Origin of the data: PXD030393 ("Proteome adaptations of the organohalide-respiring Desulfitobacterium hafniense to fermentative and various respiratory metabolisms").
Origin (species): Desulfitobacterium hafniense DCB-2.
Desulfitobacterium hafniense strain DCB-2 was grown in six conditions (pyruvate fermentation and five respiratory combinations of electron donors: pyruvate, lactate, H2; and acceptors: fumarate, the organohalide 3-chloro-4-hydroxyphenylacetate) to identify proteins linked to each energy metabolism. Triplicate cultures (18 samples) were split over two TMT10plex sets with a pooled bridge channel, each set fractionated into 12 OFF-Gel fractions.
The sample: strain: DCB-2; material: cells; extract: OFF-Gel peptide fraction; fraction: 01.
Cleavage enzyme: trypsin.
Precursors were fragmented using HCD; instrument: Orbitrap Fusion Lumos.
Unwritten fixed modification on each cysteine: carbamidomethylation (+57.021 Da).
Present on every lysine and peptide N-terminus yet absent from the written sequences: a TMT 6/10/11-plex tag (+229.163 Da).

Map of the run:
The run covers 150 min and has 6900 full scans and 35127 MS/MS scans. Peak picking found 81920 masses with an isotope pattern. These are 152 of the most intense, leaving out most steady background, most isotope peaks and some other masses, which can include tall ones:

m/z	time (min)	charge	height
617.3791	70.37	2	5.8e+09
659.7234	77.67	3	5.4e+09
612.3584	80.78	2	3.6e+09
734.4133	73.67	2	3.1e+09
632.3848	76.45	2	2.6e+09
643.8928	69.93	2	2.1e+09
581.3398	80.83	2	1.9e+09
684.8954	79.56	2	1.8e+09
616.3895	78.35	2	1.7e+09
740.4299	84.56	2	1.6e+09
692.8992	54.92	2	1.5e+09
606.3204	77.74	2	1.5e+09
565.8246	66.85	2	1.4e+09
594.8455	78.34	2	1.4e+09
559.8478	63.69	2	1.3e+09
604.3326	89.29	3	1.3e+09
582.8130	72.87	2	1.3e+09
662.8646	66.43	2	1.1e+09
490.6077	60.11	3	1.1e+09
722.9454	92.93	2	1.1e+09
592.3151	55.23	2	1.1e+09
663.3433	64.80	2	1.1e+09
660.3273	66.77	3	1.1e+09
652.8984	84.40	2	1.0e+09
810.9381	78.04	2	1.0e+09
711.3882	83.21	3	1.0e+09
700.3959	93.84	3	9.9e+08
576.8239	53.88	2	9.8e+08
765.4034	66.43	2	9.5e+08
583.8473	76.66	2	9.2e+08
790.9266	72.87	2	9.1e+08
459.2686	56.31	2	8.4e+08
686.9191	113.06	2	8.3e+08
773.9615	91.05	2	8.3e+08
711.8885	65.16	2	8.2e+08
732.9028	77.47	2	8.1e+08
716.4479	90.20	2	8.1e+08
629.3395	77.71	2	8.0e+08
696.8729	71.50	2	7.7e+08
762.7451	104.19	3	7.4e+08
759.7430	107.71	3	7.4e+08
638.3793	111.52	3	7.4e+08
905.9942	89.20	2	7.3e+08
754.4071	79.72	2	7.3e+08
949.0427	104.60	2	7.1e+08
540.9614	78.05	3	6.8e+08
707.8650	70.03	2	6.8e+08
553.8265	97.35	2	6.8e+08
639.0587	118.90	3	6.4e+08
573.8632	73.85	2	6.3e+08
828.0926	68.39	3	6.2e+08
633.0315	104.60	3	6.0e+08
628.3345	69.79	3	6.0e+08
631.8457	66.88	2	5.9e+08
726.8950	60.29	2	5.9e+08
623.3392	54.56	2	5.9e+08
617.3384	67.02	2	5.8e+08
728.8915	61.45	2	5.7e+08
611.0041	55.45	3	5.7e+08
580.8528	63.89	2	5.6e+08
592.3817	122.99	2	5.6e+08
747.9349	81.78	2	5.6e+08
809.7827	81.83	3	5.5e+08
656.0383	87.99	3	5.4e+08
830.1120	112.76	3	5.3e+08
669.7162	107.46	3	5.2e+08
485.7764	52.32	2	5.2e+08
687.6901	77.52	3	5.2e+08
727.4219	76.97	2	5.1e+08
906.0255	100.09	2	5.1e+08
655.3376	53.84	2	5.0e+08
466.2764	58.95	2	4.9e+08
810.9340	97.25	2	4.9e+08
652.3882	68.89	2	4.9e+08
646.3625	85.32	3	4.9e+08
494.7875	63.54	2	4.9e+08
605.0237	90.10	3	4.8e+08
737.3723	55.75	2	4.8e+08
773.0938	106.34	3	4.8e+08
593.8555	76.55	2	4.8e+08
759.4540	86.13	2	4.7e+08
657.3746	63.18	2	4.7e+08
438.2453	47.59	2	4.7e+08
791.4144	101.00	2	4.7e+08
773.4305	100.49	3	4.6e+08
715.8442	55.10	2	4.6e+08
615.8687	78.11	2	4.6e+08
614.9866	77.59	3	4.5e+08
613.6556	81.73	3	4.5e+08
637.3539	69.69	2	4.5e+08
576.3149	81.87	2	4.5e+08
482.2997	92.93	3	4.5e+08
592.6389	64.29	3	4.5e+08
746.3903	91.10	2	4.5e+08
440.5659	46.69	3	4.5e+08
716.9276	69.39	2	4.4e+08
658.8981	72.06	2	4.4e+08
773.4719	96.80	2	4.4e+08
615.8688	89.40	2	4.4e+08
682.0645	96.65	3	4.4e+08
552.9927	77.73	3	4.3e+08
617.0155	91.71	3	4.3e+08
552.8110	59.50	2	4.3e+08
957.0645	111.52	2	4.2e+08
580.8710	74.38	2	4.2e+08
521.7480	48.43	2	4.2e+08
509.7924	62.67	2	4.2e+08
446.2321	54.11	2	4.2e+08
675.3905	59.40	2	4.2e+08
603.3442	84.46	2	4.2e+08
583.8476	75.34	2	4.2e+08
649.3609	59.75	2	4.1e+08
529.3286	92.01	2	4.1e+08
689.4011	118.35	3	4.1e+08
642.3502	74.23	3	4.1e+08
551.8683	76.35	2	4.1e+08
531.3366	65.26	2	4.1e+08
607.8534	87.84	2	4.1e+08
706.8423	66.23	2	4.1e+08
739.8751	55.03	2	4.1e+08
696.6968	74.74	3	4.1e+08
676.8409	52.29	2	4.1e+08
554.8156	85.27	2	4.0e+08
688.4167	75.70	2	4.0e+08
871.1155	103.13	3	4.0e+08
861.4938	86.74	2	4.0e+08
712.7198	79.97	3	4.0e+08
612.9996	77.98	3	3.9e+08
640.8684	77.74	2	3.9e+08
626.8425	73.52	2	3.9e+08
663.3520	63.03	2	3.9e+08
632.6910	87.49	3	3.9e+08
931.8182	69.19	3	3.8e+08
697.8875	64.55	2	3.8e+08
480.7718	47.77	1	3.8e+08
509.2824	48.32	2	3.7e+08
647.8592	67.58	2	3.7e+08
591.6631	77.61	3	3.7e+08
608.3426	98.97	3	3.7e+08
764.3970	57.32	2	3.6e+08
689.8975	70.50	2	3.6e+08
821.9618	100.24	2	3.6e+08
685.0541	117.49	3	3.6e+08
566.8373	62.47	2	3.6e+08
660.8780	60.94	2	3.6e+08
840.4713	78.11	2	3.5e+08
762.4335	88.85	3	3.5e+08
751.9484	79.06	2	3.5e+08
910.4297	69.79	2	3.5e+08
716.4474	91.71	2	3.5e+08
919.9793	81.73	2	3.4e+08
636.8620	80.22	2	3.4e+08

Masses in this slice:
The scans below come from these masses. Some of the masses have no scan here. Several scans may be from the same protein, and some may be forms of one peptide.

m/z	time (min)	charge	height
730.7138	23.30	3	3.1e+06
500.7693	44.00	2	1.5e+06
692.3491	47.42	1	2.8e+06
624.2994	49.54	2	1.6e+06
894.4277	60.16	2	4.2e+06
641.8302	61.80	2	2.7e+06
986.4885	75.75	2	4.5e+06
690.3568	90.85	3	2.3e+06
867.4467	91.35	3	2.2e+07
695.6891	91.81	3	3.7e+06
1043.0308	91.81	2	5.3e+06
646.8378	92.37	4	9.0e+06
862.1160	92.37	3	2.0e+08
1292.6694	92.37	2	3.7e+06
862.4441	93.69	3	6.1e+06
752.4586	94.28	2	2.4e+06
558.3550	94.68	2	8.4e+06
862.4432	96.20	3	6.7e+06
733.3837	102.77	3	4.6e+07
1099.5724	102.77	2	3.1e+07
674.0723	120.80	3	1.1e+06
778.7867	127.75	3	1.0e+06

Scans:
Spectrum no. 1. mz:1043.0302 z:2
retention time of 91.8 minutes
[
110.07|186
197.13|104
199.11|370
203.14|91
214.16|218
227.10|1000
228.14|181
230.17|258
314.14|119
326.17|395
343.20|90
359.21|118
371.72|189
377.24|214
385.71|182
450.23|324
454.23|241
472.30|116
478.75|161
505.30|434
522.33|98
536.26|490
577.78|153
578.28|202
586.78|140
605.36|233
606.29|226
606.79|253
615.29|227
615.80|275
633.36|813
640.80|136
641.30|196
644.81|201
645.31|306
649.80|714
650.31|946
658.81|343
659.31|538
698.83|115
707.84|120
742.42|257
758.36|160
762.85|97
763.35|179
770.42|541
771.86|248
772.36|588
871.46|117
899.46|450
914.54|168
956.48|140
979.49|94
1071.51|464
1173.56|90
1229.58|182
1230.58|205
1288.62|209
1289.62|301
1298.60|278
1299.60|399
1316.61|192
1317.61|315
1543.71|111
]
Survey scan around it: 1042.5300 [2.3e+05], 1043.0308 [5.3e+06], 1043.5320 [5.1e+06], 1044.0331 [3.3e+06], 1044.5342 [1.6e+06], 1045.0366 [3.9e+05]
Matched peaks: 227.10 is PE internal, 650.31 is b10-H2O++ 13C, 633.36 is b3+, 649.80 is b10-H2O++, 770.42 is b4+, 659.31 is b10++ 13C, 1071.51 is b7+, 899.46 is b5+, 505.30 is b2+, 1299.60 is b10-H2O+ 13C, 326.17 is PEV internal, 199.11 is PE-CO internal, 658.81 is b10++, 1289.62 is a10+ 13C, 1298.60 is b10-H2O+, 615.80 is b9++ 13C, 230.17 is whole tag, 742.42 is a4+, 606.79 is b9-H2O++ 13C, 771.86 is b12++, 454.23 is PEVQ internal, 605.36 is a3+, 615.29 is b9++, 606.29 is b9-H2O++, 377.24 is b1+, 1288.62 is a10+, 1230.58 is b9+ 13C, 578.28 is b8-H2O++ 13C, 1316.61 is b10+, 110.07 is imm H, 1229.58 is b9+, 228.14 is VQ internal, 763.35 is b12-H2O++ 13C, 577.78 is b8-H2O++, 586.78 is b8++, 956.48 is b6+, 314.14 is SPE internal, 871.46 is a5+, 762.85 is b12-H2O++, 203.14 is y2+
Best hit: FQQHEGDTGSPEVQIAL (almost certain)

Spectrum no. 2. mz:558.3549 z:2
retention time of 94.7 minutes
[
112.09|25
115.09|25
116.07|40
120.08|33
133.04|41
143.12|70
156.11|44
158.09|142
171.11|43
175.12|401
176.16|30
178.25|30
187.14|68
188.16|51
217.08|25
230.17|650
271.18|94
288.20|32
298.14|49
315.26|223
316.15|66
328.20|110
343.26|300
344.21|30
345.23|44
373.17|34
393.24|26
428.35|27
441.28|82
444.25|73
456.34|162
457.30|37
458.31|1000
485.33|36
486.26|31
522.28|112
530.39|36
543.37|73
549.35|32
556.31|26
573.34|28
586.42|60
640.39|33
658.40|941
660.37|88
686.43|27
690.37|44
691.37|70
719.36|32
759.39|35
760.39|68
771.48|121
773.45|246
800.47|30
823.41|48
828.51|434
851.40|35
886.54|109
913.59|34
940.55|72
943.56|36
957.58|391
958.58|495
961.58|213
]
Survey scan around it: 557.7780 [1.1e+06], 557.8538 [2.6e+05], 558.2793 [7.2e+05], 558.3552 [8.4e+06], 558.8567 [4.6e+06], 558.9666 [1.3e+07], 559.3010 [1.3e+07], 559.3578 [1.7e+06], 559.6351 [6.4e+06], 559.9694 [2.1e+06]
Matched peaks: 458.31 is y4+, 658.40 is b4+, 230.17 is whole tag, 828.51 is b6+, 175.12 is y1+, 343.26 is b1+, 773.45 is y7+, 315.26 is a1+, 456.34 is b2+, 158.09 is y1-NH3+, 771.48 is b5+, 328.20 is y3-NH3+, 271.18 is y2-NH3+, 660.37 is y6+, 441.28 is y4-NH3+, 543.37 is b3+, 143.12 is LG-CO internal, 316.15 is ISD internal, 298.14 is ISD-H2O internal, 345.23 is y3+, 171.11 is LG internal, 373.17 is SDLG internal, 640.39 is b4-H2O+, 288.20 is y2+, 549.35 is precursor-H2O++, 573.34 is y5+, 428.35 is a2+, 556.31 is y5-NH3+, 112.09 is imm R-NH3
Best hit: IISDLGLR (almost certain)

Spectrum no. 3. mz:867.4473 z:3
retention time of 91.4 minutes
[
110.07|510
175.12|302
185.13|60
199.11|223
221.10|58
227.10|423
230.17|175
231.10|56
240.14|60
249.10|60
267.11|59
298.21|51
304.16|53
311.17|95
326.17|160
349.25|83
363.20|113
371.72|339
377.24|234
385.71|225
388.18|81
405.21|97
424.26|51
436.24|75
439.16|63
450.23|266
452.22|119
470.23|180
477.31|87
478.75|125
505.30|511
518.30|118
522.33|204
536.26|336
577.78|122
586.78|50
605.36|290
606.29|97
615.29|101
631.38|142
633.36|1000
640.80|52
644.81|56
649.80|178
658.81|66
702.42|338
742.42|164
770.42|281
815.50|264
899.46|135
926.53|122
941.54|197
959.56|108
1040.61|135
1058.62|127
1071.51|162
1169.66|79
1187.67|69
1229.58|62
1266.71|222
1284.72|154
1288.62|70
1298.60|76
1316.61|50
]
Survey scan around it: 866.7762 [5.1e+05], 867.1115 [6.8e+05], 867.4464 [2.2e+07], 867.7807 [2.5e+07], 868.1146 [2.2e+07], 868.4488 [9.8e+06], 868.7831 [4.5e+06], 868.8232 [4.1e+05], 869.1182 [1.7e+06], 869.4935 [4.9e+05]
Matched peaks: none
Best hit: no reliable match

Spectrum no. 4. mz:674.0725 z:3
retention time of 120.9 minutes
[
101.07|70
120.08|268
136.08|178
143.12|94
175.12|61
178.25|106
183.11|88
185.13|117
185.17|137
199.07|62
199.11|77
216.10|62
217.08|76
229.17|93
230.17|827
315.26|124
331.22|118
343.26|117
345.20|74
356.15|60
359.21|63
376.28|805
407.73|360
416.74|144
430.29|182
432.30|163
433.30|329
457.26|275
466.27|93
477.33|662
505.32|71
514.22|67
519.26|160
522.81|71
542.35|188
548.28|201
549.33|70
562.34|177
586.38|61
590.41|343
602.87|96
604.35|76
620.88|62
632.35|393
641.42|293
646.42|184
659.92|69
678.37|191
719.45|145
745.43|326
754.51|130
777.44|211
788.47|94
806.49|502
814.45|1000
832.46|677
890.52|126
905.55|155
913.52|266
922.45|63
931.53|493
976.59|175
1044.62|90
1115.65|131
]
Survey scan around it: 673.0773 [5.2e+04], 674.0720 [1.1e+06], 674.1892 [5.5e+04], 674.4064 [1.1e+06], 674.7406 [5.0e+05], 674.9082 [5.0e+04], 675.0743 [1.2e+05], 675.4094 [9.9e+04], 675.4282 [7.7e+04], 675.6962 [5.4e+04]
Matched peaks: 814.45 is b6-H2O+, 230.17 is whole tag, 376.28 is y1+, 832.46 is b6+, 477.33 is y2+, 806.49 is y5+, 931.53 is b7+, 632.35 is b4+, 590.41 is y3+, 745.43 is b5+, 913.52 is b7-H2O+, 976.59 is y7+, 519.26 is b3+, 905.55 is y6+, 719.45 is y4+, 1115.65 is b9+, 185.13 is IA internal, 788.47 is y5-H2O+, 1044.62 is b8+, 217.08 is SE internal, 604.35 is a4+, 345.20 is b1+, 199.07 is SE-H2O internal
Best hit: DSSLLSVIAVSELTK (almost certain)

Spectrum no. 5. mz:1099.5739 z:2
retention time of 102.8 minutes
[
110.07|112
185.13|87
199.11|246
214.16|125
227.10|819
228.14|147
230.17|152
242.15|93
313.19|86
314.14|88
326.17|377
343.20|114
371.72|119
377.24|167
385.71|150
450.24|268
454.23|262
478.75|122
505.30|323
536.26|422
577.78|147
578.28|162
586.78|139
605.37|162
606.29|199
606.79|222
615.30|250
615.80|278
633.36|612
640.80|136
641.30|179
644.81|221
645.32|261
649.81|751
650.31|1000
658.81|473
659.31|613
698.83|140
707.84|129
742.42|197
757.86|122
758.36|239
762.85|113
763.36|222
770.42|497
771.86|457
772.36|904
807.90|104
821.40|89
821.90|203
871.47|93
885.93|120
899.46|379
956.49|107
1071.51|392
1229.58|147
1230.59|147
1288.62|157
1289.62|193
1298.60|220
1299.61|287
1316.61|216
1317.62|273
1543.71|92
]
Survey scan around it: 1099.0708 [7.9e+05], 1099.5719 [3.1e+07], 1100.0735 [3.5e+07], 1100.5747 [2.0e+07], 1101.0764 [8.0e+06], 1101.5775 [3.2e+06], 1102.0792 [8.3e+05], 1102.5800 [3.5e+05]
Against scan 1, the neutral mass is about 113.09 Da heavier. Recurring here: that scan's b5+, b6+, b7+, b9+, b9++, b10+, b10++ and b12++.
Matched peaks: 650.31 is b10-H2O++ 13C, 649.81 is b10-H2O++, 659.31 is b10++ 13C, 633.36 is b3+, 770.42 is b4+, 658.81 is b10++, 771.86 is b12++, 1071.51 is b7+, 899.46 is b5+, 326.17 is PEV internal, 505.30 is b2+, 1299.61 is b10-H2O+ 13C, 615.80 is b9++ 13C, 1317.62 is b10+ 13C, 454.23 is PEVQ internal, 615.30 is b9++, 606.79 is b9-H2O++ 13C, 1298.60 is b10-H2O+, 1316.61 is b10+, 606.29 is b9-H2O++, 742.42 is a4+, 1289.62 is a10+ 13C, 377.24 is b1+, 605.37 is a3+, 1288.62 is a10+, 230.17 is whole tag, 1229.58 is b9+, 1230.59 is b9+ 13C, 762.85 is b12-H2O++, 110.07 is imm H, 956.49 is b6+, 871.47 is a5+, 821.40 is b13++, 314.14 is SPE internal, 313.19 is QIA internal
Best hit: FQQHEGDTGSPEVQIALL (almost certain)

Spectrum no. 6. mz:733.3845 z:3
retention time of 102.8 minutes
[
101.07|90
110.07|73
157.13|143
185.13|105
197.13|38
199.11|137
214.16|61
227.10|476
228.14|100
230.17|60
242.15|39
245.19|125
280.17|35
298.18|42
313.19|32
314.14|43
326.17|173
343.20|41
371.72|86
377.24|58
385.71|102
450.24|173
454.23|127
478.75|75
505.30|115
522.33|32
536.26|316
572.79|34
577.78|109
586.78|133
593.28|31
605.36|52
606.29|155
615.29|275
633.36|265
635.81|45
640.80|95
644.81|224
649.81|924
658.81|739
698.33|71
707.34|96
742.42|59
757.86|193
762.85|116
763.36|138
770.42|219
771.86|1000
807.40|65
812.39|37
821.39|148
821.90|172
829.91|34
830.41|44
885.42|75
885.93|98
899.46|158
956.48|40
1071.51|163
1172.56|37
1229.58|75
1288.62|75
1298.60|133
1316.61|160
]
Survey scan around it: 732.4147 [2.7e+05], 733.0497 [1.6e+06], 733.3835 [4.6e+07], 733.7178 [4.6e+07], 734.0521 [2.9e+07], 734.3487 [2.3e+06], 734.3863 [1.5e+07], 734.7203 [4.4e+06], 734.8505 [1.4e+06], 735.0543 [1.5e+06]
Same neutral mass as scan 5, at another charge and at about the same time. The peaks in common include scan 5's b6+, b7+, b9+, b9++, b10+, b10++, b12++ and b13++.
Matched peaks: 771.86 is b12++, 649.81 is b10-H2O++, 658.81 is b10++, 227.10 is PE internal, 536.26 is b7++, 615.29 is b9++, 633.36 is b3+, 770.42 is b4+, 326.17 is PEV internal, 450.24 is b5++, 821.90 is b13++ 13C, 1071.51 is b7+, 1316.61 is b10+, 899.46 is b5+, 606.29 is b9-H2O++, 821.39 is b13++, 157.13 is IA-CO internal, 763.36 is b12-H2O++ 13C, 199.11 is PE-CO internal, 1298.60 is b10-H2O+, 586.78 is b8++, 454.23 is PEVQ internal, 245.19 is y2+, 762.85 is b12-H2O++, 505.30 is b2+, 577.78 is b8-H2O++, 185.13 is IA internal, 385.71 is b4++, 228.14 is VQ internal, 885.93 is b14++ 13C, 707.34 is b11++, 101.07 is imm Q, 478.75 is b6++, 1288.62 is a10+, 1229.58 is b9+, 885.42 is b14++, 110.07 is imm H, 698.33 is b11-H2O++, 214.16 is QI-CO internal, 230.17 is whole tag, 742.42 is a4+, 377.24 is b1+, 605.36 is a3+, 314.14 is SPE internal, 956.48 is b6+, 242.15 is QI internal, 1172.56 is b8+, 812.39 is b13-H2O++, 313.19 is QIA internal
Best hit: FQQHEGDTGSPEVQIALL (almost certain)

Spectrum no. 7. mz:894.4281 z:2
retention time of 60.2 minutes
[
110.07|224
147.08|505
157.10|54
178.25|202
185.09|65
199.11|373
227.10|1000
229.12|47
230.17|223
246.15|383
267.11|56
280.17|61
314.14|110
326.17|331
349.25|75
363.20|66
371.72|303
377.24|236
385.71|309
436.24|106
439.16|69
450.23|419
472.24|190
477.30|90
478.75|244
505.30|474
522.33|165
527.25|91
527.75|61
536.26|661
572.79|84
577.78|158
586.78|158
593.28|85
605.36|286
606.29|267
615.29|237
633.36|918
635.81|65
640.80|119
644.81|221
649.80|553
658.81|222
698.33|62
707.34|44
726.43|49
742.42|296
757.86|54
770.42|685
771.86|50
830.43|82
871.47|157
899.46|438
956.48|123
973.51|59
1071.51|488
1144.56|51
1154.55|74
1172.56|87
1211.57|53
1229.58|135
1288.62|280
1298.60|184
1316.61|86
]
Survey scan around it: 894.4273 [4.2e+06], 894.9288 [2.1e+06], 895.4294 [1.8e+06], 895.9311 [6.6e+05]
Relative to scan 1, the neutral mass is about 297.20 Da lighter. Recurring here: that scan's b6+, b7+, b8++, b9+, b9++, b10+, b10++ and b12++.
Matched peaks: 227.10 is PE internal, 633.36 is b3+, 770.42 is b4+, 536.26 is b7++, 649.80 is b10-H2O++, 147.08 is y1+, 1071.51 is b7+, 505.30 is b2+, 899.46 is b5+, 246.15 is y2+, 199.11 is PE-CO internal, 326.17 is PEV internal, 742.42 is a4+, 605.36 is a3+, 1288.62 is a10+, 606.29 is b9-H2O++, 615.29 is b9++, 377.24 is b1+, 110.07 is imm H, 230.17 is whole tag, 658.81 is b10++, 472.24 is y4+, 1298.60 is b10-H2O+, 586.78 is b8++, 577.78 is b8-H2O++, 871.47 is a5+, 1229.58 is b9+, 956.48 is b6+, 314.14 is SPE internal, 527.25 is b7-H2O++, 477.30 is a2+, 1172.56 is b8+, 1316.61 is b10+, 349.25 is a1+, 1154.55 is b8-H2O+, 439.16 is HEGD internal, 185.09 is SP internal, 698.33 is b11-H2O++, 527.75 is b7-NH3++, 267.11 is HE internal, 157.10 is SP-CO internal, 1211.57 is b9-H2O+, 1144.56 is a8+, 771.86 is b12++, 229.12 is y2-NH3+, 707.34 is b11++
Best hit: FQQHEGDTGSPEVQ (almost certain)

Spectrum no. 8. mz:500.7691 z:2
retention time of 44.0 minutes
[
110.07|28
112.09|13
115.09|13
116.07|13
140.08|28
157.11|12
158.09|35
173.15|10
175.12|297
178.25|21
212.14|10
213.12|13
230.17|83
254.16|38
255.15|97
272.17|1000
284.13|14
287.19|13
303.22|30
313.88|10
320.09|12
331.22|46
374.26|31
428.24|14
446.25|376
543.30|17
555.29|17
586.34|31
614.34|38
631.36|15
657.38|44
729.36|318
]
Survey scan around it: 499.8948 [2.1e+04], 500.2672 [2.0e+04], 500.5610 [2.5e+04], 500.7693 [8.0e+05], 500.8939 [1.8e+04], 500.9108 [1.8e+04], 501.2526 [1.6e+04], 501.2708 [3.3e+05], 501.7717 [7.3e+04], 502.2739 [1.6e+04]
Matched peaks: 272.17 is y2+, 446.25 is b2+, 729.36 is b5+, 175.12 is y1+, 255.15 is y2-NH3+, 230.17 is whole tag, 331.22 is b1+, 614.34 is b4+, 254.16 is y2-H2O+, 158.09 is y1-NH3+, 586.34 is a4+, 303.22 is a1+, 555.29 is y5+, 543.30 is b3+, 428.24 is b2-H2O+, 284.13 is DPA internal, 112.09 is imm R-NH3, 157.11 is y1-H2O+
Best hit: TDPADPR (almost certain)

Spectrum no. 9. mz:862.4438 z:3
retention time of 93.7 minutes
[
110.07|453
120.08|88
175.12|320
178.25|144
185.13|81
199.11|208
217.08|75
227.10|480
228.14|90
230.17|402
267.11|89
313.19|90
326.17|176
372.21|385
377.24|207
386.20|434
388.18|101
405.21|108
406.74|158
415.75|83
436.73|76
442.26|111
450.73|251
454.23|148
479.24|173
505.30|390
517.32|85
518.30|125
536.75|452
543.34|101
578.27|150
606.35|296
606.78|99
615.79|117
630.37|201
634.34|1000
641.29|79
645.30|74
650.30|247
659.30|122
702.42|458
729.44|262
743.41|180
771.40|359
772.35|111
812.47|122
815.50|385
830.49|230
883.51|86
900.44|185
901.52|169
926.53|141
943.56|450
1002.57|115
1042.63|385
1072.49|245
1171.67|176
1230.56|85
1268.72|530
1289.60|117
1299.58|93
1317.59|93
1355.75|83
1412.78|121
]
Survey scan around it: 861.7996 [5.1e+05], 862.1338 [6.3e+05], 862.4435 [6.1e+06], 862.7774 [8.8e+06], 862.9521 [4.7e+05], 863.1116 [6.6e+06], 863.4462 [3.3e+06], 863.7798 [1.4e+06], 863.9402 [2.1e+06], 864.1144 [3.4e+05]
Matched peaks: 634.34 is b3+, 1268.72 is y11+, 227.10 is PE internal, 702.42 is y6+, 110.07 is imm H, 536.75 is b7++, 943.56 is y8+, 386.20 is b4++, 230.17 is whole tag, 505.30 is b2+, 815.50 is y7+, 1042.63 is y9+, 771.40 is b4+, 175.12 is y1+, 606.35 is a3+, 450.73 is b5++, 650.30 is b10-H2O++, 1072.49 is b7+, 199.11 is PE-CO internal, 377.24 is b1+, 900.44 is b5+, 743.41 is a4+, 326.17 is PEV internal, 1171.67 is y10+, 479.24 is b6++, 578.27 is b8-H2O++, 454.23 is PEVQ internal, 926.53 is y8-NH3+, 518.30 is y4+, 659.30 is b10++, 1412.78 is y13+, 1289.60 is a10+, 615.79 is b9++, 772.35 is b12++, 405.21 is y3+, 388.18 is y3-NH3+, 606.78 is b9-H2O++, 1317.59 is b10+, 1299.58 is b10-H2O+, 313.19 is QIA internal, 228.14 is VQ internal, 267.11 is Q[+0.9840]H internal, 120.08 is imm F, 1230.56 is b9+, 1355.75 is y12+, 185.13 is IA internal, 217.08 is DT internal
Best hit: FQQ[+0.9840]HEGDTGSPEVQIALLTER (almost certain)

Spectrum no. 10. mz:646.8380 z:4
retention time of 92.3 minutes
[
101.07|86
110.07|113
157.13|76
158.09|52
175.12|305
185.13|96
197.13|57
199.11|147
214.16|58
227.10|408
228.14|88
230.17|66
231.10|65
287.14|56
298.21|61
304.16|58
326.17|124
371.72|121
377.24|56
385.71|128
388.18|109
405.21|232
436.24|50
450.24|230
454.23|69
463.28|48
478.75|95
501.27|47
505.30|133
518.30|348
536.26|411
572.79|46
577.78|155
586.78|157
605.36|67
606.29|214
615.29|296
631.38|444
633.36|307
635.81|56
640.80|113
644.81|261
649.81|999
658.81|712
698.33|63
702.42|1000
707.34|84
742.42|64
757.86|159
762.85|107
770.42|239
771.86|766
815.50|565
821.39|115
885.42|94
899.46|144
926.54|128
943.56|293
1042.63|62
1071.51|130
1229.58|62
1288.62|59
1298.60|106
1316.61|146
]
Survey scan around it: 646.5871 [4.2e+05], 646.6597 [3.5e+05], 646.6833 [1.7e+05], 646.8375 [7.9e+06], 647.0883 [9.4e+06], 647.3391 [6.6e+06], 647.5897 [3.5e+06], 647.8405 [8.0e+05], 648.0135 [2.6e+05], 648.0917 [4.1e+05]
Against scan 9, the neutral mass is about 0.99 Da lighter. Recurring here: scan 9's b2+, y1+, y3+, y4+, y6+, y7+, y8+ and y9+. Moved by the same mass, divided by the ion's charge: scan 9's b3+ to 633.36, b4+ to 770.42, b4++ to 385.71, b5+ to 899.46, b5++ to 450.24.
Matched peaks: 702.42 is y6+, 649.81 is b10-H2O++, 771.86 is b12++, 658.81 is b10++, 815.50 is y7+, 631.38 is y5+, 536.26 is b7++, 227.10 is PE internal, 518.30 is y4+, 633.36 is b3+, 175.12 is y1+, 615.29 is b9++, 943.56 is y8+, 770.42 is b4+, 405.21 is y3+, 450.24 is b5++, 606.29 is b9-H2O++, 586.78 is b8++, 577.78 is b8-H2O++, 199.11 is PE-CO internal, 1316.61 is b10+, 899.46 is b5+, 505.30 is b2+, 1071.51 is b7+, 926.54 is y8-NH3+, 385.71 is b4++, 326.17 is PEV internal, 821.39 is b13++, 110.07 is imm H, 388.18 is y3-NH3+, 762.85 is b12-H2O++, 1298.60 is b10-H2O+, 185.13 is IA internal, 478.75 is b6++, 885.42 is b14++, 228.14 is VQ internal, 101.07 is imm Q, 707.34 is b11++, 157.13 is IA-CO internal, 454.23 is PEVQ internal, 605.36 is a3+, 230.17 is whole tag, 231.10 is TE internal, 742.42 is a4+, 698.33 is b11-H2O++, 1042.63 is y9+, 1229.58 is b9+, 298.21 is IAL internal, 1288.62 is a10+, 304.16 is y2+, 287.14 is y2-NH3+, 377.24 is b1+, 158.09 is y1-NH3+, 463.28 is y8-H2O++, 501.27 is y4-NH3+
Best hit: FQQHEGDTGSPEVQIALLTER (almost certain)

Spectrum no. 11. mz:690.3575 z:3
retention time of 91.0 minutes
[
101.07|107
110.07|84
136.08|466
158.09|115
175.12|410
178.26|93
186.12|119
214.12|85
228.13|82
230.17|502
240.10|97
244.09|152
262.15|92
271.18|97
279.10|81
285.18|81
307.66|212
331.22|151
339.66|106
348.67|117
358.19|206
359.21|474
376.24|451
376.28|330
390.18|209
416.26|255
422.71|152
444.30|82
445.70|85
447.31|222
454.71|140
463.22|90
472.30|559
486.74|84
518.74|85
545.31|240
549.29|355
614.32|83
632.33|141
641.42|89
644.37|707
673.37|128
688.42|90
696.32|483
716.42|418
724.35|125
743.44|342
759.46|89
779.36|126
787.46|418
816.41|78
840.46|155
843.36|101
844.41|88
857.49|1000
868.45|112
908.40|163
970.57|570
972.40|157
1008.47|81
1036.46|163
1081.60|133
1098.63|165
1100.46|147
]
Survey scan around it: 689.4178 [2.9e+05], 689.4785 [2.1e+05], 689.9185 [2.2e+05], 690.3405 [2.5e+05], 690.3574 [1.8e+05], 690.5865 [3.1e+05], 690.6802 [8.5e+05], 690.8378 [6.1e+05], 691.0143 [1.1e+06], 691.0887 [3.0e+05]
Matched peaks: none
Best hit: no confident match

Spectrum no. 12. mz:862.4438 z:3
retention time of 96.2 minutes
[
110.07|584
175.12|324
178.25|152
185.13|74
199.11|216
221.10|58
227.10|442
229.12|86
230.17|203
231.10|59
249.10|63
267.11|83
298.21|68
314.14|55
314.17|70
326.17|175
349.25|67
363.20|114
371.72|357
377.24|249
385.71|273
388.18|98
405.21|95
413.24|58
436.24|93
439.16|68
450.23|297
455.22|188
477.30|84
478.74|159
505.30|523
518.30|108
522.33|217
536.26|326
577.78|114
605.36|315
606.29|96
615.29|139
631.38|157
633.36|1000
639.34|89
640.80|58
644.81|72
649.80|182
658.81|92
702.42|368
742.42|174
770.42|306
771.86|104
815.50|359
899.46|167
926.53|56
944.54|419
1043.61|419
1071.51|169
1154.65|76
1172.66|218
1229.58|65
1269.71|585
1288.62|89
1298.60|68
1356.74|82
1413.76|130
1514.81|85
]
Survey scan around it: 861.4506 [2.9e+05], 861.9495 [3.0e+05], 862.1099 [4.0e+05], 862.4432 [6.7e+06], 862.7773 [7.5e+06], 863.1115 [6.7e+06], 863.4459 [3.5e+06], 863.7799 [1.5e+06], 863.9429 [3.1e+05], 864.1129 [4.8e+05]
The same precursor as scan 9, but 3 min later. A modification may sit on another residue here, which would move the fragments between the two sites. The peaks in common include that scan's b1+, b2+, y1+, y3+, y4+, y6+ and y7+.
Matched peaks: 633.36 is b3+, 1269.71 is y11+, 110.07 is imm H, 505.30 is b2+, 227.10 is PE internal, 1043.61 is y9+, 944.54 is y8+, 702.42 is y6+, 815.50 is y7+, 536.26 is b7++, 175.12 is y1+, 605.36 is a3+, 770.42 is b4+, 450.23 is b5++, 385.71 is b4++, 377.24 is b1+, 1172.66 is y10+, 199.11 is PE-CO internal, 230.17 is whole tag, 455.22 is PEVQ[+0.9840] internal, 649.80 is b10-H2O++, 326.17 is PEV internal, 742.42 is a4+, 1071.51 is b7+, 899.46 is b5+, 478.74 is b6++, 631.38 is y5+, 615.29 is b9++, 1413.76 is y13+, 577.78 is b8-H2O++, 518.30 is y4+, 771.86 is b12++, 388.18 is y3-NH3+, 606.29 is b9-H2O++, 405.21 is y3+, 658.81 is b10++, 639.34 is PEVQ[+0.9840]IA internal, 229.12 is EV internal, 1514.81 is y14+, 477.30 is a2+, 267.11 is HE internal, 1356.74 is y12+, 1154.65 is y10-H2O+, 185.13 is IA internal, 314.17 is Q[+0.9840]IA internal, 1298.60 is b10-H2O+, 298.21 is IAL internal, 439.16 is HEGD internal, 349.25 is a1+, 1229.58 is b9+, 249.10 is HE-H2O internal, 231.10 is TE internal, 413.24 is VQ[+0.9840]IA internal, 926.53 is y8-H2O+, 314.14 is SPE internal
Best hit: FQQHEGDTGSPEVQ[+0.9840]IALLTER (almost certain)

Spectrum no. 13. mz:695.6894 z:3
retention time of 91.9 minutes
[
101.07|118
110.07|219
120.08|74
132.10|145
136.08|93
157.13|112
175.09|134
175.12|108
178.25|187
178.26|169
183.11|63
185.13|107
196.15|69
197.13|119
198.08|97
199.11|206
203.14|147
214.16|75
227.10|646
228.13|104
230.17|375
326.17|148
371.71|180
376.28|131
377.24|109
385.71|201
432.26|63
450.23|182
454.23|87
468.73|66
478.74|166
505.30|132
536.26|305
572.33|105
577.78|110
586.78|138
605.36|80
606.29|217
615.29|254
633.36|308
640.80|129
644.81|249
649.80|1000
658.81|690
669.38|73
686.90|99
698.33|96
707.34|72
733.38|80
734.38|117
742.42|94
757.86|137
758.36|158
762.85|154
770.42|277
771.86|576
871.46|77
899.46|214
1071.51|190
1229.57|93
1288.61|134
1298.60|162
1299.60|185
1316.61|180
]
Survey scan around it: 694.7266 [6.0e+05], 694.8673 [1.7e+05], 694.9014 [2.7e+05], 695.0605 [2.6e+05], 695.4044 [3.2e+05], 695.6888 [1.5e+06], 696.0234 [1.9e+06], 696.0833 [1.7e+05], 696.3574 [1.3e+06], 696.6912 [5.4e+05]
Same neutral mass as scan 1, in a different charge state and at about the same time. The peaks in common include that scan's b7+, b8++, b9+, b9++, b10+, b10++, b12++ and y2+.
Matched peaks: 649.80 is b10-H2O++, 658.81 is b10++, 227.10 is PE internal, 771.86 is b12++, 230.17 is whole tag, 633.36 is b3+, 536.26 is b7++, 770.42 is b4+, 615.29 is b9++, 110.07 is imm H, 606.29 is b9-H2O++, 899.46 is b5+, 199.11 is PE-CO internal, 385.71 is b4++, 1071.51 is b7+, 1299.60 is b10-H2O+ 13C, 450.23 is b5++, 1316.61 is b10+, 478.74 is b6++, 1298.60 is b10-H2O+, 762.85 is b12-H2O++, 326.17 is PEV internal, 203.14 is y2+, 132.10 is y1+, 586.78 is b8++, 1288.61 is a10+, 505.30 is b2+, 101.07 is imm Q, 577.78 is b8-H2O++, 377.24 is b1+, 185.13 is y2-H2O+, 228.13 is VQ internal, 698.33 is b11-H2O++, 742.42 is a4+, 1229.57 is b9+, 454.23 is PEVQ internal, 605.36 is a3+, 120.08 is imm F, 707.34 is b11++
Best hit: FQQHEGDTGSPEVQIAL (almost certain)

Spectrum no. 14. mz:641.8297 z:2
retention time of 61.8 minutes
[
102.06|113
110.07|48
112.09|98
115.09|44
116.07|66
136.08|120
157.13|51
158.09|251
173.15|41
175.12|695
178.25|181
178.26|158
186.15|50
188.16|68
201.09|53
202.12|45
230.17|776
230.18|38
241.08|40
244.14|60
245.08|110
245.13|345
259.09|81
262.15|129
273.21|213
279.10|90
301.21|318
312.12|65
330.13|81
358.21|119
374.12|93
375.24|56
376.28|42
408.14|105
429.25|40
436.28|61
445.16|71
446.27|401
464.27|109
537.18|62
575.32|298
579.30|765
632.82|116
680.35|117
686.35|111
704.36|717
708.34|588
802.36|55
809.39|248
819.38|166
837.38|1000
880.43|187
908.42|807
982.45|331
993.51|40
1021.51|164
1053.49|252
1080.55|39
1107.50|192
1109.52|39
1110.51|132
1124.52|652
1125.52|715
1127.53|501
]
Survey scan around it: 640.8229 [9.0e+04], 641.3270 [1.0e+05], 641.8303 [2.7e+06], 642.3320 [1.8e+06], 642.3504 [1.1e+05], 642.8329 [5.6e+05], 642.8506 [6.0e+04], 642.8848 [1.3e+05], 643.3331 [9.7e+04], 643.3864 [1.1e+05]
Matched peaks: 837.38 is b5+, 908.42 is b6+, 230.17 is whole tag, 579.30 is b3+, 704.36 is y6+, 175.12 is y1+, 708.34 is b4+, 446.27 is y4+, 245.13 is y2-NH3+, 982.45 is y8+, 301.21 is b1+, 575.32 is y5+, 158.09 is y1-NH3+, 809.39 is a5+, 273.21 is a1+, 880.43 is a6+, 819.38 is y7+, 1021.51 is b7+, 262.15 is y2+, 136.08 is imm Y, 358.21 is y3-NH3+, 680.35 is a4+, 632.82 is precursor-H2O++, 102.06 is imm E, 686.35 is y6-H2O+, 245.08 is DE internal, 464.27 is b2+, 408.14 is YDE internal, 112.09 is imm R-NH3, 374.12 is DEE internal, 279.10 is YD internal, 330.13 is EEA internal, 259.09 is EE internal, 445.16 is DEEA internal, 312.12 is EEA-H2O internal, 537.18 is YDEE internal, 436.28 is a2+, 244.14 is y2-H2O+, 375.24 is y3+, 802.36 is y7-NH3+, 201.09 is EA internal, 429.25 is y4-NH3+, 993.51 is a7+, 241.08 is EE-H2O internal
Best hit: AYDEEALSR (almost certain)

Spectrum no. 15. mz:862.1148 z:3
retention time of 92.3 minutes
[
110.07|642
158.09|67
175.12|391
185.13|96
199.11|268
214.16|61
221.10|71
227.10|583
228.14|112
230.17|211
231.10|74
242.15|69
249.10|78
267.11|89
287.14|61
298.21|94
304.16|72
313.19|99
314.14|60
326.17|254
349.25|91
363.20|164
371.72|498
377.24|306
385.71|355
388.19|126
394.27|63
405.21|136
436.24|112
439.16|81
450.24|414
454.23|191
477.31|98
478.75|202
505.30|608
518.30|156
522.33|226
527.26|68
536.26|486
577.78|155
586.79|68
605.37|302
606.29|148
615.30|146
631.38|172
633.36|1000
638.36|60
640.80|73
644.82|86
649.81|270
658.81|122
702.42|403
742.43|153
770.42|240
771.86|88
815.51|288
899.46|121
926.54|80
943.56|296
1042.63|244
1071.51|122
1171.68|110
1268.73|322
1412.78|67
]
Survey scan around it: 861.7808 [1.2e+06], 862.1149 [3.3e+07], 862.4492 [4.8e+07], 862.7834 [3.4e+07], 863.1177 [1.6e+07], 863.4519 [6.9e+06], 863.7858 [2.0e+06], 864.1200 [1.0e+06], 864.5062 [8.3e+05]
Same neutral mass as scan 10, at another charge and at about the same time. Recurring here: that scan's y2+, y3+, y4+, y5+, y6+, y7+, y8+ and y9+.
Matched peaks: 633.36 is b3+, 110.07 is imm H, 505.30 is b2+, 227.10 is PE internal, 536.26 is b7++, 450.24 is b5++, 702.42 is y6+, 175.12 is y1+, 385.71 is b4++, 1268.73 is y11+, 377.24 is b1+, 605.37 is a3+, 943.56 is y8+, 815.51 is y7+, 649.81 is b10-H2O++, 199.11 is PE-CO internal, 326.17 is PEV internal, 1042.63 is y9+, 770.42 is b4+, 230.17 is whole tag, 478.75 is b6++, 454.23 is PEVQ internal, 631.38 is y5+, 518.30 is y4+, 577.78 is b8-H2O++, 742.43 is a4+, 606.29 is b9-H2O++, 615.30 is b9++, 405.21 is y3+, 388.19 is y3-NH3+, 658.81 is b10++, 1071.51 is b7+, 899.46 is b5+, 228.14 is VQ internal, 1171.68 is y10+, 313.19 is QIA internal, 477.31 is a2+, 185.13 is IA internal, 298.21 is IAL internal, 349.25 is a1+, 267.11 is HE internal, 771.86 is b12++, 439.16 is HEGD internal, 926.54 is y8-NH3+, 249.10 is HE-H2O internal, 231.10 is TE internal, 304.16 is y2+, 242.15 is QI internal, 586.79 is b8++, 527.26 is b7-H2O++, 158.09 is y1-NH3+, 1412.78 is y13+, 287.14 is y2-NH3+, 214.16 is QI-CO internal, 638.36 is PEVQIA internal, 314.14 is SPE internal
Best hit: FQQHEGDTGSPEVQIALLTER (almost certain)

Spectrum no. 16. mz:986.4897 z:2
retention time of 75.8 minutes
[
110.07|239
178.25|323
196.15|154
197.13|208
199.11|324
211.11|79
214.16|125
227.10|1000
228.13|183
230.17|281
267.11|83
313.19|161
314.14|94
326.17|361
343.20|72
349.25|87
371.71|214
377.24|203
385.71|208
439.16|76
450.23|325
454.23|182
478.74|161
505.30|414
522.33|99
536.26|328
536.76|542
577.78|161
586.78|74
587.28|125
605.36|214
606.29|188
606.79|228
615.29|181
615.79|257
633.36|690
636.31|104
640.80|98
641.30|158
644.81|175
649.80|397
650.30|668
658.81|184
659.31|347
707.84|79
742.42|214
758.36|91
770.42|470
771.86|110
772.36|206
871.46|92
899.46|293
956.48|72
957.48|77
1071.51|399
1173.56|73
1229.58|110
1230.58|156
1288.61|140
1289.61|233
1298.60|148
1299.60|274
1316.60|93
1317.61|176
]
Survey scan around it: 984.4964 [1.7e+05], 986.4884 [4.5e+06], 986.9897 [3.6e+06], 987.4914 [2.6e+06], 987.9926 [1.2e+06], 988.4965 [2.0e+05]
Compared with scan 1, the neutral mass is about 113.08 Da lighter. Recurring here: scan 1's b6+, b7+, b8++, b9+, b9++, b10+, b10++ and b12++.
Matched peaks: 227.10 is PE internal, 633.36 is b3+, 770.42 is b4+, 505.30 is b2+, 1071.51 is b7+, 649.80 is b10-H2O++, 326.17 is PEV internal, 199.11 is PE-CO internal, 899.46 is b5+, 230.17 is whole tag, 615.79 is b9++ 13C, 110.07 is imm H, 606.79 is b9-H2O++ 13C, 605.36 is a3+, 742.42 is a4+, 377.24 is b1+, 606.29 is b9-H2O++, 658.81 is b10++, 228.13 is VQ internal, 454.23 is PEVQ internal, 615.29 is b9++, 313.19 is y3-H2O+, 577.78 is b8-H2O++, 1230.58 is b9+ 13C, 1298.60 is b10-H2O+, 1288.61 is a10+, 1229.58 is b9+, 771.86 is b12++, 314.14 is SPE internal, 1316.60 is b10+, 871.46 is a5+, 349.25 is a1+, 267.11 is HE internal, 957.48 is b6+ 13C, 439.16 is HEGD internal, 586.78 is b8++, 956.48 is b6+
Best hit: FQQHEGDTGSPEVQIA (almost certain)

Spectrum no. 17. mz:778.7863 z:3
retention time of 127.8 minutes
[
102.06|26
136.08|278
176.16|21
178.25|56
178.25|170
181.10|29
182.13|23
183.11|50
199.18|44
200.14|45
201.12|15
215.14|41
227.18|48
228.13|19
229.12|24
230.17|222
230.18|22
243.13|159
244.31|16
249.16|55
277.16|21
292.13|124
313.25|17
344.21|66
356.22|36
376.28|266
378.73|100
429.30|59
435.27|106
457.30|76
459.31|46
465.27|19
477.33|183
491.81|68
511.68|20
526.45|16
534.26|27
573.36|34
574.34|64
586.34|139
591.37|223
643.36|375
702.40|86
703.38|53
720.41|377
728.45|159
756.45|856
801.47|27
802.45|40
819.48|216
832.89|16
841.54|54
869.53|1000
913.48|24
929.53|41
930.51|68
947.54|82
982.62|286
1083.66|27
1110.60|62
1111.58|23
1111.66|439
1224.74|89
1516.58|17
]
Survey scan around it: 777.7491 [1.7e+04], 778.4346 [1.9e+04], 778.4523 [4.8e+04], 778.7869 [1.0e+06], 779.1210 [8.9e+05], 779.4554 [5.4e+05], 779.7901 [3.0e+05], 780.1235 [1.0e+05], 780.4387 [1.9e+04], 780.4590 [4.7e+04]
Matched peaks: 869.53 is b6+, 756.45 is b5+, 1111.66 is b8+, 720.41 is y4+, 643.36 is b4+, 982.62 is b7+, 136.08 is imm Y, 376.28 is y1+, 591.37 is y3+, 230.17 is whole tag, 819.48 is y5+, 477.33 is y2+, 728.45 is a5+, 243.13 is IE internal, 586.34 is b3+, 292.13 is YQ internal, 1224.74 is b9+, 702.40 is y4-H2O+, 947.54 is y6+, 457.30 is b2+, 930.51 is y6-NH3+, 344.21 is b1+, 574.34 is y3-NH3+, 1110.60 is y7+, 429.30 is a2+, 249.16 is LY-CO internal, 841.54 is a6+, 703.38 is y4-NH3+, 227.18 is LL internal, 459.31 is y2-H2O+, 200.14 is QV-CO internal, 199.18 is LL-CO internal, 215.14 is IE-CO internal, 929.53 is y6-H2O+, 802.45 is y5-NH3+, 356.22 is LLE internal, 573.36 is y3-H2O+, 801.47 is y5-H2O+, 1083.66 is a8+, 534.26 is ELYQ internal, 102.06 is imm E, 229.12 is VE internal, 277.16 is LY internal, 465.27 is y6-H2O++, 228.13 is QV internal, 201.12 is VE-CO internal
Best hit: NIEGLLLELYQVENTK (almost certain)

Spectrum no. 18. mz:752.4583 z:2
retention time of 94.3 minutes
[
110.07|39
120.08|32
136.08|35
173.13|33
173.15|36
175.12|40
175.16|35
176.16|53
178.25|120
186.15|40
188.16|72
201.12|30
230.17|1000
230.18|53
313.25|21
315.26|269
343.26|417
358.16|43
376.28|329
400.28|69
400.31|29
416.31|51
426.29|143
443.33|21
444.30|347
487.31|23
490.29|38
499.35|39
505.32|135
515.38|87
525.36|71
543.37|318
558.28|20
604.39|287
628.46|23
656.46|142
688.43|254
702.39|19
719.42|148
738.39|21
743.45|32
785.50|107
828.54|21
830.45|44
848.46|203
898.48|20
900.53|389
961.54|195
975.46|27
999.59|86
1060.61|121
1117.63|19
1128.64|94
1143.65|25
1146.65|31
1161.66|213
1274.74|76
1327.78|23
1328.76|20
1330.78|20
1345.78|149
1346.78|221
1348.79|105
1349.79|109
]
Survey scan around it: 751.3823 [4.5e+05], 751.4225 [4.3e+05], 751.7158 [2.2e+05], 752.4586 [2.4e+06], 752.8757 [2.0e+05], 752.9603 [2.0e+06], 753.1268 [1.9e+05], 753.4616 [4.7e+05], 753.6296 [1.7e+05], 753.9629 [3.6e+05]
Matched peaks: 230.17 is whole tag, 343.26 is b1+, 900.53 is b6+, 444.30 is b2+, 376.28 is y1+, 543.37 is b3+, 604.39 is y3+, 315.26 is a1+, 1161.66 is y8+, 848.46 is y5+, 961.54 is y6+, 719.42 is y4+, 426.29 is b2-H2O+, 656.46 is b4+, 505.32 is y2+, 1060.61 is y7+, 785.50 is b5+, 1128.64 is b8+, 515.38 is a3+, 999.59 is b7+, 525.36 is b3-H2O+, 416.31 is a2+, 830.45 is y5-H2O+, 358.16 is IED internal, 173.13 is TV-CO internal, 743.45 is precursor-H2O++, 201.12 is TV internal, 1143.65 is y8-H2O+, 487.31 is y2-H2O+, 628.46 is a4+, 702.39 is y4-NH3+
Best hit: LTVIEDVEK (almost certain)

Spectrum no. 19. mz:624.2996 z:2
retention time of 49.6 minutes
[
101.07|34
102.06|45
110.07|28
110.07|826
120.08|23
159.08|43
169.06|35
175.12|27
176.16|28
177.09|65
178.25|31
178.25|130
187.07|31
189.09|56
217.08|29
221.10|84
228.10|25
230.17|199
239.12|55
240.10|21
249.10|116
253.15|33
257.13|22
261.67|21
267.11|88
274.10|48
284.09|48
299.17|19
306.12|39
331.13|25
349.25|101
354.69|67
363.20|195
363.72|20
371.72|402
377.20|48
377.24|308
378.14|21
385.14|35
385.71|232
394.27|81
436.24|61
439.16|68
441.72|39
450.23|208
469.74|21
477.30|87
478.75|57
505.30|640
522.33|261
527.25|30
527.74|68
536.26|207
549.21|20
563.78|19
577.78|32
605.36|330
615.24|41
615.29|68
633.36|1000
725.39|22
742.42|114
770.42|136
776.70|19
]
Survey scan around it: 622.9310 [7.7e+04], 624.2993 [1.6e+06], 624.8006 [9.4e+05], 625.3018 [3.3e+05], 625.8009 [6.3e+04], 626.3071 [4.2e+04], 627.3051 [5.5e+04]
Compared with scan 7, this peptide measures about 540.26 Da lighter. Shared peaks include scan 7's b1+, b2+, b3+, b4+ and b7++.
Matched peaks: 633.36 is b3+, 110.07 is imm H, 505.30 is b2+, 605.36 is a3+, 377.24 is b1+, 385.71 is b4++, 450.23 is b5++, 536.26 is b7++, 230.17 is whole tag, 770.42 is b4+, 249.10 is HE-H2O internal, 742.42 is a4+, 349.25 is a1+, 267.11 is HE internal, 477.30 is a2+, 439.16 is HEGD internal, 615.29 is precursor-H2O++, 527.74 is b7-NH3++, 177.09 is y2+, 478.75 is b6++, 189.09 is DT-CO internal, 239.12 is HE-CO internal, 377.20 is b4-NH3++, 274.10 is y3-H2O+, 102.06 is imm E, 159.08 is y2-H2O+, 615.24 is y6+, 441.72 is b5-NH3++, 169.06 is EG-H2O internal, 101.07 is imm Q, 577.78 is b8-H2O++, 187.07 is EG internal, 527.25 is b7-H2O++, 217.08 is DT internal, 331.13 is y4-H2O+, 120.08 is imm F, 257.13 is QQ internal, 469.74 is b6-H2O++
Best hit: FQQHEGDTG (almost certain)

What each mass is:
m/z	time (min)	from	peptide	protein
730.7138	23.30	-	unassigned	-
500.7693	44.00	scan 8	TDPADPR	Transcriptional regulator, MerR family (B8FZA0)
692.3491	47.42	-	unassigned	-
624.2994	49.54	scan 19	FQQHEGDTG	rpsO
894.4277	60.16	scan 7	FQQHEGDTGSPEVQ	rpsO
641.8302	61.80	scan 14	AYDEEALSR	Transcriptional regulator, MerR family (B8FZA0)
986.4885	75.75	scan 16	FQQHEGDTGSPEVQIA	rpsO
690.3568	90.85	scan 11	unassigned	-
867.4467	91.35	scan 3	unassigned	-
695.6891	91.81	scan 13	FQQHEGDTGSPEVQIAL	rpsO
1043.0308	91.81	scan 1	FQQHEGDTGSPEVQIAL	rpsO
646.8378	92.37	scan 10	FQQHEGDTGSPEVQIALLTER	rpsO
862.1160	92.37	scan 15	FQQHEGDTGSPEVQIALLTER	rpsO
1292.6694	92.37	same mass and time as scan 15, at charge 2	FQQHEGDTGSPEVQIALLTER	rpsO
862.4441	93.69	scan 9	FQQ[+0.9840]HEGDTGSPEVQIALLTER	rpsO
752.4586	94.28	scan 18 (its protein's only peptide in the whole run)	LTVIEDVEK	DUF4309 domain-containing protein (B8FS39) (rests on one peptide)
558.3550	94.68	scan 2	IISDLGLR	rpsO
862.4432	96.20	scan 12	FQQHEGDTGSPEVQ[+0.9840]IALLTER	rpsO
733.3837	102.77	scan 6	FQQHEGDTGSPEVQIALL	rpsO
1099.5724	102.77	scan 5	FQQHEGDTGSPEVQIALL	rpsO
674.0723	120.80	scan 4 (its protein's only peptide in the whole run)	DSSLLSVIAVSELTK	Polar amino acid ABC transporter, inner membrane subunit (B8FRQ1) (rests on one peptide)
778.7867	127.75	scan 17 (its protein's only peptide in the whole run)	NIEGLLLELYQVENTK	Uncharacterized protein (B8G1H9) (rests on one peptide)

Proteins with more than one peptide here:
- Scans 1, 2, 5, 6, 7, 9, 10, 12, 13, 15, 16 and 19: 7 peptides of Small ribosomal subunit protein uS15 (rpsO, Q24UJ1). These scans cover residues 14-34 and 80-87 of its 88 residues.
- Scans 8 and 14: 2 peptides of Transcriptional regulator, MerR family (Dhaf_0114, B8FZA0). These scans cover residues 41-49 and 287-293 of its 329 residues.